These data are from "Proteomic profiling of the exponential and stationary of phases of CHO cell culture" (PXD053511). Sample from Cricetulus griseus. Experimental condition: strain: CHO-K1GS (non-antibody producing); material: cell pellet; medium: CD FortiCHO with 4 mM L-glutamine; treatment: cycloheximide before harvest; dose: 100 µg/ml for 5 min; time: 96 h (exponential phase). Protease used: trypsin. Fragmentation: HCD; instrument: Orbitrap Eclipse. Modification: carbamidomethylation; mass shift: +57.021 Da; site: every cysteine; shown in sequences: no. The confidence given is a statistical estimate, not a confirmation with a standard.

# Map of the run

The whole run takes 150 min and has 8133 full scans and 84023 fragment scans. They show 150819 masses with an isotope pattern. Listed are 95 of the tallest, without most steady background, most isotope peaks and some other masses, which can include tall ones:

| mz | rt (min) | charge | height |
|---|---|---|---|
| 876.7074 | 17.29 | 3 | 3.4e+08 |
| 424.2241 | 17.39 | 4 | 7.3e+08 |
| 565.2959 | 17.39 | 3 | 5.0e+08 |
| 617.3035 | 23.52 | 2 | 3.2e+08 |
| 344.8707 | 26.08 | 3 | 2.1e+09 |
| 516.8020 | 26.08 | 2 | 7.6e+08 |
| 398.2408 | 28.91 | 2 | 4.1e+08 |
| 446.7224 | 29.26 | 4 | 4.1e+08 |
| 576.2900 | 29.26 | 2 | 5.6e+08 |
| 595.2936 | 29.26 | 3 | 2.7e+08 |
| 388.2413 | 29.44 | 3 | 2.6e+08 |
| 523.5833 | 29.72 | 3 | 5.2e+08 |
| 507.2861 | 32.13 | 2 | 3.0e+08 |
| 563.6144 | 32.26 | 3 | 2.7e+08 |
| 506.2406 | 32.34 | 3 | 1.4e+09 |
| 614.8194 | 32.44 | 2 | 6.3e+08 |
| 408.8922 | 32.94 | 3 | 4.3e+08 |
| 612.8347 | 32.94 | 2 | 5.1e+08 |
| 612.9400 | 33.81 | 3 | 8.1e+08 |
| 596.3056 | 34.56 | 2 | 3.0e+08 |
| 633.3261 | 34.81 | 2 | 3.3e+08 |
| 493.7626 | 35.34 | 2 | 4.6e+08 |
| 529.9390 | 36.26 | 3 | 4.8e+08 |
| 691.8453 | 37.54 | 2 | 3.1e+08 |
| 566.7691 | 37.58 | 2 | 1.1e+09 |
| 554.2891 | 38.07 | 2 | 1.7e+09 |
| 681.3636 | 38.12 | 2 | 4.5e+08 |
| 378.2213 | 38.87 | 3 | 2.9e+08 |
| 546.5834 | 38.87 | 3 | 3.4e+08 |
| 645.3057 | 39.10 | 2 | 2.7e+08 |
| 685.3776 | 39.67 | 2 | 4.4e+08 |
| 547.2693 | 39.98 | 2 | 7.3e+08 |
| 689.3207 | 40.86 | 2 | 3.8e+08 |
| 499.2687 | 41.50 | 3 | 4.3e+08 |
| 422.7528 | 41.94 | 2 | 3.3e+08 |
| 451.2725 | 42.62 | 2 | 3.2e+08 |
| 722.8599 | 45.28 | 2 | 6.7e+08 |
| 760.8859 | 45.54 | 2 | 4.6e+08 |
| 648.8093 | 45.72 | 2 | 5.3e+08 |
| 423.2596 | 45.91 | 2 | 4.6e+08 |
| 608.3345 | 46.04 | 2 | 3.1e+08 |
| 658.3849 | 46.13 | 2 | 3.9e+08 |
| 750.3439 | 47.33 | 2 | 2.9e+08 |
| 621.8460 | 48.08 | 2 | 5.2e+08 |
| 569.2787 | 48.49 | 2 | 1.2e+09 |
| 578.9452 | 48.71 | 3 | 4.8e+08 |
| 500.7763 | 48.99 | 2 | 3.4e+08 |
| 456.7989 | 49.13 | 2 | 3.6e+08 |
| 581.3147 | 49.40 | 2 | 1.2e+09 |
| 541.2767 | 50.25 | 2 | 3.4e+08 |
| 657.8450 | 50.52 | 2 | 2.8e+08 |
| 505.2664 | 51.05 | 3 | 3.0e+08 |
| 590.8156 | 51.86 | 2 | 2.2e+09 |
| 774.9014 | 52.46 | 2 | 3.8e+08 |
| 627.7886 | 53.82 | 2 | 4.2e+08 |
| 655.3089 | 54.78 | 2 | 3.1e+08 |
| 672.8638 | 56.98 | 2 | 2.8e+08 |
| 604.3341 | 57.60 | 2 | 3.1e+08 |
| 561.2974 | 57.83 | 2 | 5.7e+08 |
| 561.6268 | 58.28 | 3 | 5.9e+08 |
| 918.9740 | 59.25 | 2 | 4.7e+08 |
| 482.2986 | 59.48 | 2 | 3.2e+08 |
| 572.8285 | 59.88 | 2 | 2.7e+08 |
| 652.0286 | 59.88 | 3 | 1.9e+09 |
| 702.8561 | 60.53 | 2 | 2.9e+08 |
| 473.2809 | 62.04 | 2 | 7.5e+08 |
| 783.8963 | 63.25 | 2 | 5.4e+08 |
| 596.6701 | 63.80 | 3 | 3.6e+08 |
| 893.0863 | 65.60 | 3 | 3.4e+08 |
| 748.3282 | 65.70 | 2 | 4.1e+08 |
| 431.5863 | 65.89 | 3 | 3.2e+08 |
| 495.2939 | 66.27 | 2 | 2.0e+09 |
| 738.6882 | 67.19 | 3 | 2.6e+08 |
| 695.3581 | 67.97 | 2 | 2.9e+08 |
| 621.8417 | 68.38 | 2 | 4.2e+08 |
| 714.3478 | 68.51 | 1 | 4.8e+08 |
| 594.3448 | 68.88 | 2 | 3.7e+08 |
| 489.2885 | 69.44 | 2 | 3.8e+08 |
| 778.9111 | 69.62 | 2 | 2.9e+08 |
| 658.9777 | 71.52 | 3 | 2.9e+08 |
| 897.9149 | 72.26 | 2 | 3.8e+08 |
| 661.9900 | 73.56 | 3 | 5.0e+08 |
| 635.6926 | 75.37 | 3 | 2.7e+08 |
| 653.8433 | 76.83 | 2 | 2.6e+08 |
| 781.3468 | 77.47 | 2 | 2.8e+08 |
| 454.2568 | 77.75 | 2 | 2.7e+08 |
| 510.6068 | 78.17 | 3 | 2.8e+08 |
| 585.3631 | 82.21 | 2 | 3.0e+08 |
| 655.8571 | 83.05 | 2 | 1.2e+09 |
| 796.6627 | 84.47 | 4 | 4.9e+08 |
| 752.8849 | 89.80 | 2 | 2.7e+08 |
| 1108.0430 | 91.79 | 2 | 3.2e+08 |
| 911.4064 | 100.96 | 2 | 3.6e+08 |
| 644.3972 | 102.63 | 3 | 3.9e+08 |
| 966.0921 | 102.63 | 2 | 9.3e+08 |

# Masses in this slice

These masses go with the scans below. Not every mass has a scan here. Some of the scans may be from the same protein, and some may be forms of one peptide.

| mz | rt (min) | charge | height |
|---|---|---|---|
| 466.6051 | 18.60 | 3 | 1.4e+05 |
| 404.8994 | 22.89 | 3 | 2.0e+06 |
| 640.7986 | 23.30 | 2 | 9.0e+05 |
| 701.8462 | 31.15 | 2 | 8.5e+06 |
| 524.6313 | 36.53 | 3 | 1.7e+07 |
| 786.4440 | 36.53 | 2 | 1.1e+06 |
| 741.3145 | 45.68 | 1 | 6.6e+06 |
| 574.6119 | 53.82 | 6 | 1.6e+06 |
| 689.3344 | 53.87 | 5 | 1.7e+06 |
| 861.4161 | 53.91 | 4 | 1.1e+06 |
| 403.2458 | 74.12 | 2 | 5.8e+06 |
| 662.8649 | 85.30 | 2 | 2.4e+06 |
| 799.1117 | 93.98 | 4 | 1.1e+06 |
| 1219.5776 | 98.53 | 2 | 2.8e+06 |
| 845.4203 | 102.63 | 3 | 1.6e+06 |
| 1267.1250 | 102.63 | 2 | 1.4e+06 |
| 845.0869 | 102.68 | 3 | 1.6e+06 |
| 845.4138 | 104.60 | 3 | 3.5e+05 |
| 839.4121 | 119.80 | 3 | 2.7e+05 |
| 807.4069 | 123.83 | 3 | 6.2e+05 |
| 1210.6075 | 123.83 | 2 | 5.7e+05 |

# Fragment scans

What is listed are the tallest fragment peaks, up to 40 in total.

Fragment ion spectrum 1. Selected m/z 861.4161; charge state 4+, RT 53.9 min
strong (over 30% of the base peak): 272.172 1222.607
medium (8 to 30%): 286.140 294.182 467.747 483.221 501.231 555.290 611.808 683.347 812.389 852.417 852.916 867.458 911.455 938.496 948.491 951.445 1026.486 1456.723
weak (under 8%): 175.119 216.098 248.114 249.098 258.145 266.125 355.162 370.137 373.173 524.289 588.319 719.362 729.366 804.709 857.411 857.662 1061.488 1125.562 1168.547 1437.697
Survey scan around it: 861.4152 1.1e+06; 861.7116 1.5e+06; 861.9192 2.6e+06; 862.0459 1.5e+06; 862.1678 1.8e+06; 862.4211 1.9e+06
Labelled peaks:
467.75	b8(2+)
294.18	y2
588.32	b10(2+)
524.29	b9(2+)
719.36	b12(2+)
Possible identities: {"VSTRPQHQIQFDEEMDNSSLHLEKPSDFK": 0.60}
Probable second peptide in the scan: DGISQPVDVEQPADPR, charge 2, m/z 861.92; its peaks: y1 175.12, y2 272.17, b3 286.14, b4 373.17, b5 501.23, y5 555.29, y6 683.35, y7 812.39, y8 911.46, y9 1026.49, y10 1125.56, b11 1168.55, y11 1222.61, y13 1437.70

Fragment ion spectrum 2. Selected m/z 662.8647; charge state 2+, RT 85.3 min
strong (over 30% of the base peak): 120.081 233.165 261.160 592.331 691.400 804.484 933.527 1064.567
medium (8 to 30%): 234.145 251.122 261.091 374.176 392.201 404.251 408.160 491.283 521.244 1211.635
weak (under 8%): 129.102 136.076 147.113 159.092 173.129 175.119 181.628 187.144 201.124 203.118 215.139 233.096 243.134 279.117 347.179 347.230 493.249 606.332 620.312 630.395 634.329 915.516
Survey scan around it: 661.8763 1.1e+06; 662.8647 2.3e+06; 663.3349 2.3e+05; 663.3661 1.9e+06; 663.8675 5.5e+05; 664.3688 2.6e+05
Labelled peaks:
1064.57	y10
233.17	a2
261.16	b2
933.53	y9
691.40	y7
804.48	y8
592.33	y6
120.08	immonium F
1211.64	y11
261.09	int(ME)
491.28	y5
521.24	b4
408.16	int(FME)
234.15	y2
374.18	int(MEL)
251.12	int(FM-CO)
404.25	y4
392.20	b3
233.10	int(ME-CO)
279.12	int(FM)
129.10	y1-H2O
915.52	y9-H2O
243.13	int(EL)
493.25	a4
606.33	a5
634.33	b5
147.11	y1
215.14	int(EL-CO)
173.13	int(VT-CO)
347.23	y3
201.12	int(VT)
Possible identities: {"IFMELVTSGLSK": 0.99}

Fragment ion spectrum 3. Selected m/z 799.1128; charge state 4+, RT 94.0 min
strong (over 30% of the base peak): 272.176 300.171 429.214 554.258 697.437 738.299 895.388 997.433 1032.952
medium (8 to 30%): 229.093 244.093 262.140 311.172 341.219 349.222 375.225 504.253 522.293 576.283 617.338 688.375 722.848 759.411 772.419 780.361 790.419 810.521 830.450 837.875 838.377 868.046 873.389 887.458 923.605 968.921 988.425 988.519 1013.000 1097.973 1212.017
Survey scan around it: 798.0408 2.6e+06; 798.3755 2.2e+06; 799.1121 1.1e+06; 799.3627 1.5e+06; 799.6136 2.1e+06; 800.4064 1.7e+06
Labelled peaks:
997.43	y17(2+)
1032.95	y18(2+)
300.17	b2
895.39	y15(2+)
429.21	b3
272.18	a2
554.26	int(PVNNE)
838.38	y14(2+) 13C
576.28	b4
837.88	y14(2+)
722.85	y12(2+)
522.29	y4
968.92	y16(2+)
780.36	y13(2+)
504.25	y8-NH3(2+)
262.14	y2
873.39	y23(3+)
311.17	int(PVN)
375.23	y3
244.09	int(NE)
887.46	y7
229.09	int(NN)
988.43	y17-H2O(2+)
Possible identities: {"LWEFPVNNEAGFDDDGSEFHDHIFLDK": 0.99}
Probable second peptide in the scan: KNFESLSEAFSVASAAAALSQNR, charge 3, m/z 800.07; its peaks: y5 617.34, y6 688.38, y7 759.41, y8 830.45, y10 988.52

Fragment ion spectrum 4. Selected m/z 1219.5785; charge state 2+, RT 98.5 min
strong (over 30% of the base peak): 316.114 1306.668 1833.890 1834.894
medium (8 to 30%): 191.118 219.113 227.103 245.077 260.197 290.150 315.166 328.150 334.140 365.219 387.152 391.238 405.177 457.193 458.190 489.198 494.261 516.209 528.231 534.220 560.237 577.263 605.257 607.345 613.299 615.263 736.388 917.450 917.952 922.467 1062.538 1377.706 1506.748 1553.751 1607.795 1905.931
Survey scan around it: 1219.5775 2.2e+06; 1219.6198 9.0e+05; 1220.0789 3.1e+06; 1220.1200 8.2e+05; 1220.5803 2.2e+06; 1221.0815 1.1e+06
Labelled peaks:
1834.89	y16 13C
1833.89	y16
316.11	int(ADE)
1306.67	y11
1377.71	y12
534.22	b5
387.15	int(ADEA)
219.11	b2
922.47	y7
605.26	b6
736.39	y6
1607.80	y14
1506.75	y13
607.35	y5
528.23	int(PETEA)
405.18	b4
494.26	y4
334.14	int(FAD)
227.10	int(PE)
917.95	y16(2+) 13C
191.12	a2
328.15	int(PET)
615.26	int(PETEAS)
365.22	y3
917.45	y16(2+)
290.15	b3
457.19	int(PETE)
516.21	b5-H2O
245.08	int(DE)
577.26	a6
613.30	int(PSLWE)
Possible identities: {"AFADEAPETEASPSLWEIEFAK": 0.99}

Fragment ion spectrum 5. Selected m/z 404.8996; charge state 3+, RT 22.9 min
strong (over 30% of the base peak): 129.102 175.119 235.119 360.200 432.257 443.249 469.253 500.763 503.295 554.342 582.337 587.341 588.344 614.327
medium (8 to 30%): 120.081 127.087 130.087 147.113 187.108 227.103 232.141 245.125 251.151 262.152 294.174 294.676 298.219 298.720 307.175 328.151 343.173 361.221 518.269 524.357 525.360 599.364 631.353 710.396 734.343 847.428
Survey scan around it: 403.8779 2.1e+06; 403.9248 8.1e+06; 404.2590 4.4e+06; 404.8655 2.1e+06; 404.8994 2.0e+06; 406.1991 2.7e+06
Labelled peaks:
469.25	b5
503.30	y5
582.34	b6
432.26	y4
175.12	y1
554.34	a6
614.33	y6-NH3
361.22	y3
710.40	b7
262.15	y2
631.35	y6
245.13	y2-NH3
307.18	y6-H2O(2+)
Possible identities: {"RPSAGLQAAVSR": 0.99}
Probable second peptide in the scan: MPHLSEGTQGR, charge 3, m/z 404.87; its peaks: y2 232.14, y3 360.20, y5 518.27, y7 734.34, y8 847.43

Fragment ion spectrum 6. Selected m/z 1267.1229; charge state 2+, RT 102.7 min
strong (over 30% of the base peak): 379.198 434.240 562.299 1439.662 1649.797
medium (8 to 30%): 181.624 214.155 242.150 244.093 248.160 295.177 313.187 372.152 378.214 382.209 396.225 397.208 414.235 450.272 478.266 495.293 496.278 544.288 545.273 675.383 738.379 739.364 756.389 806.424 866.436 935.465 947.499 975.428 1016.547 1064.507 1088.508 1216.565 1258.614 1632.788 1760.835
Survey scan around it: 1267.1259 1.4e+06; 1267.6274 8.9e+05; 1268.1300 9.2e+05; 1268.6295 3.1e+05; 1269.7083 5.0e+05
Labelled peaks:
1649.80	y14
562.30	y4
434.24	y3
1439.66	y12
242.15	b2
739.36	b7-NH3
396.23	b4-H2O
313.19	b3
372.15	int(NEQ)
397.21	b4-NH3
806.42	y6
244.09	int(NE)
738.38	b7-H2O
495.29	b5-H2O
214.16	a2
935.47	y7
545.27	y4-NH3
544.29	y4-H2O
675.38	y5
248.16	y2
1760.84	y15-NH3
866.44	b8-H2O
414.24	b4
1064.51	y8
382.21	int(PLGN)
1258.61	precursor-NH3(2+)
496.28	b5-NH3
295.18	b3-H2O
756.39	b7
Possible identities: {"QLATVNEQPLGNGFEEMIQWTK": 0.99}

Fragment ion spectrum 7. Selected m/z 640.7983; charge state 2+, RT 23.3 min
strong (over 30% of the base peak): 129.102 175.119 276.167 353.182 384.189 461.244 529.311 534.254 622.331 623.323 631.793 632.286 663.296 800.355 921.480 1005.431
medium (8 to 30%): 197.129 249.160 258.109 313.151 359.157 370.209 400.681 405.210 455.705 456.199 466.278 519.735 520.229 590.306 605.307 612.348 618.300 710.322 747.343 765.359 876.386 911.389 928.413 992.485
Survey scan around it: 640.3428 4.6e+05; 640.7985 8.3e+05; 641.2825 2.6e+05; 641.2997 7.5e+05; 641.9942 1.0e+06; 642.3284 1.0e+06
Labelled peaks:
632.29	precursor-NH3(2+)
800.36	y6
663.30	y5
276.17	y2
353.18	b3
1005.43	b8
175.12	y1
631.79	precursor-H2O(2+)
534.25	y4
400.68	y6(2+)
618.30	b5
456.20	y7-NH3(2+)
928.41	y7
520.23	y8-NH3(2+)
747.34	b6
590.31	a5
370.21	int(LQQ)
911.39	y7-NH3
876.39	b7
197.13	a2
455.71	y7-H2O(2+)
405.21	y3
519.74	y8-H2O(2+)
Possible identities: {"[-17.0265]-QLQQHEEETR": 0.99}

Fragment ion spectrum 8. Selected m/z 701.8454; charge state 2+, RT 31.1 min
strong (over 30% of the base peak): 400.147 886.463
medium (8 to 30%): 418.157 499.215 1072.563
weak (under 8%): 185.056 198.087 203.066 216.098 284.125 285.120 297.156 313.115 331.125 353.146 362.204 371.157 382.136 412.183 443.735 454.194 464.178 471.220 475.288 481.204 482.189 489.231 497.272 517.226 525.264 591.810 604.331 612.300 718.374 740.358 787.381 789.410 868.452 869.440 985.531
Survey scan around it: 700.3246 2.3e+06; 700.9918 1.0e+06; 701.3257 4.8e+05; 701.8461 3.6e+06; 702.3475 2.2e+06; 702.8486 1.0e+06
Labelled peaks:
886.46	y8
400.15	b4-H2O
499.22	b5-H2O
418.16	b4
1072.56	y10
362.20	y3
313.12	b3-H2O
985.53	y9
412.18	int(PANE)
525.26	int(PANEI)
198.09	int(SQ-H2O)
216.10	int(SQ)
331.13	b3
443.74	y8(2+)
869.44	y8-NH3
475.29	y4
718.37	y6
868.45	y8-H2O
203.07	b2
789.41	y7
591.81	y11-H2O(2+)
517.23	b5
489.23	a5
612.30	int(PANEIS)
185.06	b2-H2O
604.33	y5
Possible identities: {"DSQSVPANEISQK": 0.99}

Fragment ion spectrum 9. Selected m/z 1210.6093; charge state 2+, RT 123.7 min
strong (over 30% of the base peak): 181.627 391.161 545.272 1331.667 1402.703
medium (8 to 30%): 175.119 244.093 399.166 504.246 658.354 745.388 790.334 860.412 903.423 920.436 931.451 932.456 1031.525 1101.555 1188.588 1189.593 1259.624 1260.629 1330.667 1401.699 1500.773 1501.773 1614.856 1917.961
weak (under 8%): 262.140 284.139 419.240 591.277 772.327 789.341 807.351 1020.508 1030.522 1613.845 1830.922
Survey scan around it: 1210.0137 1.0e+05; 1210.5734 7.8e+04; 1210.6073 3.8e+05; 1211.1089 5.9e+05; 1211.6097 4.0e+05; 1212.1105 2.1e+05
Labelled peaks:
545.27	y4
391.16	b3
1401.70	y14
244.09	b2
1501.77	y15 13C
1189.59	y11 13C
745.39	y6
1188.59	y11
1259.62	y12
1500.77	y15
1330.67	y13
504.25	b4
920.44	b8
931.45	y8
1101.56	y10
860.41	y7
658.35	y5
399.17	int(PWD)
262.14	y2
807.35	b7
1613.85	y16
1030.52	y9
284.14	int(PW)
591.28	b5
789.34	b7-H2O
Possible identities: {"NEFLSSELVAAASAVADSLPWDK": 0.99}

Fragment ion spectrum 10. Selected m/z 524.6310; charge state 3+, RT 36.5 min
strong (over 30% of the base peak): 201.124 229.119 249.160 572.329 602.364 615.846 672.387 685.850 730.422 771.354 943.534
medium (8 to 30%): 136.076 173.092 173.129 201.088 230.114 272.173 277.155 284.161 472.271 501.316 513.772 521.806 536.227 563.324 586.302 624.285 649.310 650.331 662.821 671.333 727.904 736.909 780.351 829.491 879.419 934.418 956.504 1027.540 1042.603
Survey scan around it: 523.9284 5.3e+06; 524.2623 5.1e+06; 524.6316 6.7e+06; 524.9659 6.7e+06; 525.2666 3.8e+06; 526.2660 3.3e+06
Labelled peaks:
672.39	y12(2+)
201.12	a2
229.12	b2
615.85	y11(2+)
943.53	y8
730.42	y6
572.33	y10(2+)
602.36	y5
521.81	y9(2+)
272.17	y2
736.91	y13(2+)
472.27	y8(2+)
829.49	y7
1042.60	y9
501.32	y4
230.11	int(QT)
727.90	y13-H2O(2+)
563.32	y10-H2O(2+)
Possible identities: {"VELSTVNVQTTKPR": 0.99}

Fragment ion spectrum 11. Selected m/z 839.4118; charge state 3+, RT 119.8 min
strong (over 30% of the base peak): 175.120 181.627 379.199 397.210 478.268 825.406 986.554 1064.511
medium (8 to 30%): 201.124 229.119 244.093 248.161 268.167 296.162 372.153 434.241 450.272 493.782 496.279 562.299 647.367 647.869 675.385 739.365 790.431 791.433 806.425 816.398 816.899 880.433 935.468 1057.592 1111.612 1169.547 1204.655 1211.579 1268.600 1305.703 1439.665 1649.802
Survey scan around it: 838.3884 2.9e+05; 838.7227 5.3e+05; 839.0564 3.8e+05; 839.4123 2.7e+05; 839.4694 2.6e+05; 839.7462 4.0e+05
Relative to scan 6, the neutral mass is about 17.02 Da lighter. The peaks in common include scan 6's y3, y4, y5, y6, y7, y8, y12 and y14. Shifted by that mass: scan 6's b3 to 296.16, b4 to 397.21, b7 to 739.37.
Labelled peaks:
379.20	b4-H2O
397.21	b4
825.41	y14(2+)
478.27	b5-H2O
1064.51	y8
935.47	y7
1439.67	y12
562.30	y4
372.15	int(NEQ)
816.90	y14-NH3(2+)
434.24	y3
201.12	int(TV)
1649.80	y14
675.39	y5
806.43	y6
739.37	b7
1268.60	y10
248.16	y2
816.40	y14-H2O(2+)
244.09	int(NE)
496.28	b5
268.17	a3
880.43	y15-H2O(2+)
296.16	b3
1211.58	y9
Possible identities: {"[-17.0265]-QLATVNEQPLGNGFEEMIQWTK": 0.99}
Probable second peptide in the scan: VETGVLKPGMVVTFAPVNVTTEVK, charge 3, m/z 839.14; its peaks: b2 229.12, y7 790.43, y9 986.55, y10 1057.59, y11 1204.66, y12 1305.70

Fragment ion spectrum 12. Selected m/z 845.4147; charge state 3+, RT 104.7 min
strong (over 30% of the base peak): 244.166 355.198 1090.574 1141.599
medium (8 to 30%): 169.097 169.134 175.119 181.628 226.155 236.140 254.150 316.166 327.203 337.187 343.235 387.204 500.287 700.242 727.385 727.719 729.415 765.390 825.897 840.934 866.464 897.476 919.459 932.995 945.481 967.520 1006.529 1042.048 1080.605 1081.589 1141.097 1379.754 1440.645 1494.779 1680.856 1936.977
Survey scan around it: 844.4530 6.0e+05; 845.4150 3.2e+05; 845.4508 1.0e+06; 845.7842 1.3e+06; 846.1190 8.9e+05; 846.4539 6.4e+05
Labelled peaks:
1440.65	y12
825.90	y14(2+)
Possible identities: {"QLATVNEQPLGN[+0.9840]GFEEMIQWTK": 0.35}

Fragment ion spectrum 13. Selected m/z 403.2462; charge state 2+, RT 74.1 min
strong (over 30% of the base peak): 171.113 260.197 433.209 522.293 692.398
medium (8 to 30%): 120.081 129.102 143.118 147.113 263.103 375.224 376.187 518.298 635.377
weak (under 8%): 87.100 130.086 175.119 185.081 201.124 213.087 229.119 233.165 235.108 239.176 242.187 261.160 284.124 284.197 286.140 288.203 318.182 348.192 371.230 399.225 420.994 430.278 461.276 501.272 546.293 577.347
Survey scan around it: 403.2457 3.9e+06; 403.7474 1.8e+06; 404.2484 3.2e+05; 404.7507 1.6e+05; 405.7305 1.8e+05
Labelled peaks:
692.40	y6
260.20	y2
522.29	y4
433.21	int(GIFD)
171.11	b2
147.11	y1
635.38	y5
143.12	a2
376.19	int(IFD)
375.22	y3
129.10	y1-H2O
263.10	int(FD)
120.08	immonium F
518.30	a5
546.29	b5
130.09	y1-NH3
201.12	int(DI-CO)
242.19	y2-H2O
318.18	int(GIF)
284.20	b3
233.17	int(IF-CO)
261.16	int(IF)
235.11	int(FD-CO)
229.12	int(DI)
Possible identities: {"LGIFDIK": 0.99}

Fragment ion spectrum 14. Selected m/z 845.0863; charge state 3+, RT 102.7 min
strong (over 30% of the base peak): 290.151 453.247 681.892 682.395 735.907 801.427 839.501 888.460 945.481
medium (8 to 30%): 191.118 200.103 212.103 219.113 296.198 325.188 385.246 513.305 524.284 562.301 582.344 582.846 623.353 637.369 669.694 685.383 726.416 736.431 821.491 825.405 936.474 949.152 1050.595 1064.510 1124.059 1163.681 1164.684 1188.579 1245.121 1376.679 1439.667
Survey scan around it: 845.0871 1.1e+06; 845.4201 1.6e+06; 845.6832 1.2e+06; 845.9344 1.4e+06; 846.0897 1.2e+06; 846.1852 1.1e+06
The same neutral mass as scan 6, in a different charge state and at about the same time. Recurring here: that scan's y4, y8 and y12.
Labelled peaks:
1439.67	y12
513.31	b5
825.41	y14(2+)
1064.51	y8
562.30	y4
Possible identities: {"QLATVNEQPLGNGFEEMIQWTK": 0.60}

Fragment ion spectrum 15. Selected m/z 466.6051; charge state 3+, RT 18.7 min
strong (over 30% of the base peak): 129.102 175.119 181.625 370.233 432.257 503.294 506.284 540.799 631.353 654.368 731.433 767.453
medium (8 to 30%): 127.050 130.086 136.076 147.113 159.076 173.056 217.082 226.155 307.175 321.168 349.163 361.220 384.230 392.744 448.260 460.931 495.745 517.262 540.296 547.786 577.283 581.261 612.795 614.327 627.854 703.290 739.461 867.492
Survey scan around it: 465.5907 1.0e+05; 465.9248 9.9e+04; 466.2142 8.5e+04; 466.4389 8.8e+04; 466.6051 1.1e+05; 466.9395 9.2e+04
Compared with scan 5, the neutral mass is about 185.12 Da heavier. Recurring here: that scan's y1, y3, y4, y5 and y6. Moved by the same mass: scan 5's b5 to 654.37 (b7 here), b6 to 767.45 (b8 here).
Labelled peaks:
503.29	y5
432.26	y4
175.12	y1
631.35	y6
654.37	b7
767.45	b8
614.33	y6-NH3
361.22	y3
384.23	b8(2+)
448.26	b9(2+)
739.46	a8
307.18	y6-H2O(2+)
460.93	precursor-NH3(3+)
Possible identities: {"GKRPSAGLQAAVSR": 0.90}

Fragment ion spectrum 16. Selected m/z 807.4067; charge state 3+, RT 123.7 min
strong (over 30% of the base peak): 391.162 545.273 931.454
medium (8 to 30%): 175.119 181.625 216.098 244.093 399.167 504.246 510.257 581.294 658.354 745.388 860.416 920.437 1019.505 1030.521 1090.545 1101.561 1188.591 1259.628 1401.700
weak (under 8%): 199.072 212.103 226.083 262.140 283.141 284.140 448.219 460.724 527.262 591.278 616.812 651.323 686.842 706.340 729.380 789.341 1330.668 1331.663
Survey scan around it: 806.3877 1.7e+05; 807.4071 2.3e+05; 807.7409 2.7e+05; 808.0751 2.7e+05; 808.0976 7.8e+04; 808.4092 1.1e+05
The same neutral mass as scan 9, in a different charge state and at about the same time. Shared peaks include scan 9's y7, y8, y9, y10, y11, y12, y13 and y14.
Labelled peaks:
545.27	y4
931.45	y8
391.16	b3
1030.52	y9
244.09	b2
860.42	y7
1188.59	y11
745.39	y6
920.44	b8
216.10	a2
1101.56	y10
504.25	b4
1259.63	y12
658.35	y5
399.17	int(PWD)
1019.51	b9
1090.55	b10
1401.70	y14
262.14	y2
284.14	int(PW)
226.08	b2-H2O
1331.66	y13 13C
1330.67	y13
527.26	y4-H2O
591.28	b5
448.22	y3
789.34	b7-H2O
Possible identities: {"NEFLSSELVAAASAVADSLPWDK": 0.99}

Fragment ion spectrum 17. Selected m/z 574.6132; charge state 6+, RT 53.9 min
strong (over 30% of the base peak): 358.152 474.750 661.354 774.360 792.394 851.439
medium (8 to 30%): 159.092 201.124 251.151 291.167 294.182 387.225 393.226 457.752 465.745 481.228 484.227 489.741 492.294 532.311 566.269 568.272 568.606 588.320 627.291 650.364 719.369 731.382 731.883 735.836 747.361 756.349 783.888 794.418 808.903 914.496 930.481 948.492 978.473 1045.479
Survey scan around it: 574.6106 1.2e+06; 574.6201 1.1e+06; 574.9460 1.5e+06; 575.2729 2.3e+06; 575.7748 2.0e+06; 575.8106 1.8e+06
Labelled peaks:
588.32	b10(2+)
719.37	b12(2+)
808.90	y14(2+)
783.89	b13(2+)
294.18	y2
Possible identities: {"VSTRPQHQIQFDEEMDNSSLHLEKPSDFK": 0.60}
Probable second peptide in the scan: QHPYTFPGGSGTVFAR, charge 3, m/z 574.62; its peaks: y3 393.23, y4 492.29, b5 627.29, y6 650.36, b6 774.36, y8 794.42, y9 851.44, y10 948.49

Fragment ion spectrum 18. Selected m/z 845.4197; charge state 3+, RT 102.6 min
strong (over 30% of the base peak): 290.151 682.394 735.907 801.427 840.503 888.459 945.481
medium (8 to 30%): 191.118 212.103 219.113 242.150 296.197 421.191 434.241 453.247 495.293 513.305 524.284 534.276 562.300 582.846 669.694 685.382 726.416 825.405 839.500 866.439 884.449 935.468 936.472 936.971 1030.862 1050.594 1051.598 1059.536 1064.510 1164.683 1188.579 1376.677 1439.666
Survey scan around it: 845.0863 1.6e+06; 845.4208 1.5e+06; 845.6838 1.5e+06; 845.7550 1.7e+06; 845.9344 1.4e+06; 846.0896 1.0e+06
Labelled peaks:
1064.51	y8
825.41	y14(2+)
562.30	y4
1439.67	y12
884.45	b8
866.44	b8-H2O
434.24	y3
513.31	b5
936.47	y7 13C
495.29	b5-H2O
242.15	b2
935.47	y7
Possible identities: {"QLATVNEQPLGNGFEEMIQWTK picked at isotope +1": 0.90}

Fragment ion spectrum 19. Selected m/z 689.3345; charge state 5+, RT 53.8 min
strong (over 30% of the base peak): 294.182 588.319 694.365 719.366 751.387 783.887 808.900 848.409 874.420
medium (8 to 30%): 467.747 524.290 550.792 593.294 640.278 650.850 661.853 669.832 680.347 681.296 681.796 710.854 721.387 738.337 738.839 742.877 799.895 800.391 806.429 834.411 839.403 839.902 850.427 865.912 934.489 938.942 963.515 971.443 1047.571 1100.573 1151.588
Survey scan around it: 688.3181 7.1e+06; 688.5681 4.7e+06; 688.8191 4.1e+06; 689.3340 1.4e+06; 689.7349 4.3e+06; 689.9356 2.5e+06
Labelled peaks:
848.41	b14(2+)
808.90	y14(2+)
719.37	b12(2+)
783.89	b13(2+)
588.32	b10(2+)
294.18	y2
751.39	y13(2+)
874.42	y15(2+)
694.37	y12(2+)
467.75	b8(2+)
800.39	y14-NH3(2+)
593.29	y5
661.85	b11(2+)
524.29	b9(2+)
650.85	y11(2+)
1047.57	b9
839.90	b14-NH3(2+)
971.44	b16(2+)
799.90	y14-H2O(2+)
865.91	y15-NH3(2+)
850.43	y7
963.52	y8
806.43	b7
550.79	y9(2+)
938.94	y16(2+)
742.88	y13-NH3(2+)
839.40	b14-H2O(2+)
1100.57	y9
934.49	b8
710.85	b12-NH3(2+)
721.39	y6
Possible identities: {"VSTRPQHQIQFDEEMDNSSLHLEKPSDFK": 0.99}

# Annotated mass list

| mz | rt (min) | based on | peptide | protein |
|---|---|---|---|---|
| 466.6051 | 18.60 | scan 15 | GKRPSAGLQAAVSR | Mrps31 |
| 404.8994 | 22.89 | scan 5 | RPSAGLQAAVSR | Mrps31 |
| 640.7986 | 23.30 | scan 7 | [-17.0265]-QLQQHEEETR | Mrps31 |
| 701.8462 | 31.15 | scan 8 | DSQSVPANEISQK | Mrps31 |
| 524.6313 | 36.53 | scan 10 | VELSTVNVQTTKPR | Mrps31 |
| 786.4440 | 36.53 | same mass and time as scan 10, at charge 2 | VELSTVNVQTTKPR | Mrps31 |
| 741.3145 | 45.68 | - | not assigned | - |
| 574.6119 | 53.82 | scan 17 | VSTRPQHQIQFDEEMDNSSLHLEKPSDFK (uncertain) | Mrps31, if the peptide is right |
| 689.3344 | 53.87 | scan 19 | VSTRPQHQIQFDEEMDNSSLHLEKPSDFK | Mrps31 |
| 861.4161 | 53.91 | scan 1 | VSTRPQHQIQFDEEMDNSSLHLEKPSDFK (uncertain) | Mrps31, if the peptide is right |
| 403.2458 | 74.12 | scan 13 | LGIFDIK | Mrps31 |
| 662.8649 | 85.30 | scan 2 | IFMELVTSGLSK | Mrps31 |
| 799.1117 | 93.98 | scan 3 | LWEFPVNNEAGFDDDGSEFHDHIFLDK | Mrps31 |
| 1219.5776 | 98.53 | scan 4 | AFADEAPETEASPSLWEIEFAK | Mrps31 |
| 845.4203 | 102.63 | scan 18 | QLATVNEQPLGNGFEEMIQWTK picked at isotope +1 | Mrps31 |
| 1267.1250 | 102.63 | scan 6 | QLATVNEQPLGNGFEEMIQWTK | Mrps31 |
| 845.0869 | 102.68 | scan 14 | QLATVNEQPLGNGFEEMIQWTK (uncertain) | Mrps31, if the peptide is right |
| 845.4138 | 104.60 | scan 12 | QLATVNEQPLGN[+0.9840]GFEEMIQWTK (only a guess) | Mrps31, if the peptide is right |
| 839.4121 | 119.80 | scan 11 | [-17.0265]-QLATVNEQPLGNGFEEMIQWTK | Mrps31 |
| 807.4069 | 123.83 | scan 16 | NEFLSSELVAAASAVADSLPWDK | Mrps31 |
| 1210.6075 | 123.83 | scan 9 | NEFLSSELVAAASAVADSLPWDK | Mrps31 |

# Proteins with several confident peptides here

- Scans 2, 3, 4, 5, 6, 7, 8, 9, 10, 11, 13, 15, 16, 18 and 19: 12 peptides of Small ribosomal subunit protein mS31 (Mrps31, A0A061IIF5). These scans cover residues 62-74, 99-126, 139-161, 171-180, 209-237, 248-298, 302-328 and 341-352 of its 387 residues. Scans 1, 12, 14 and 17 may belong here too.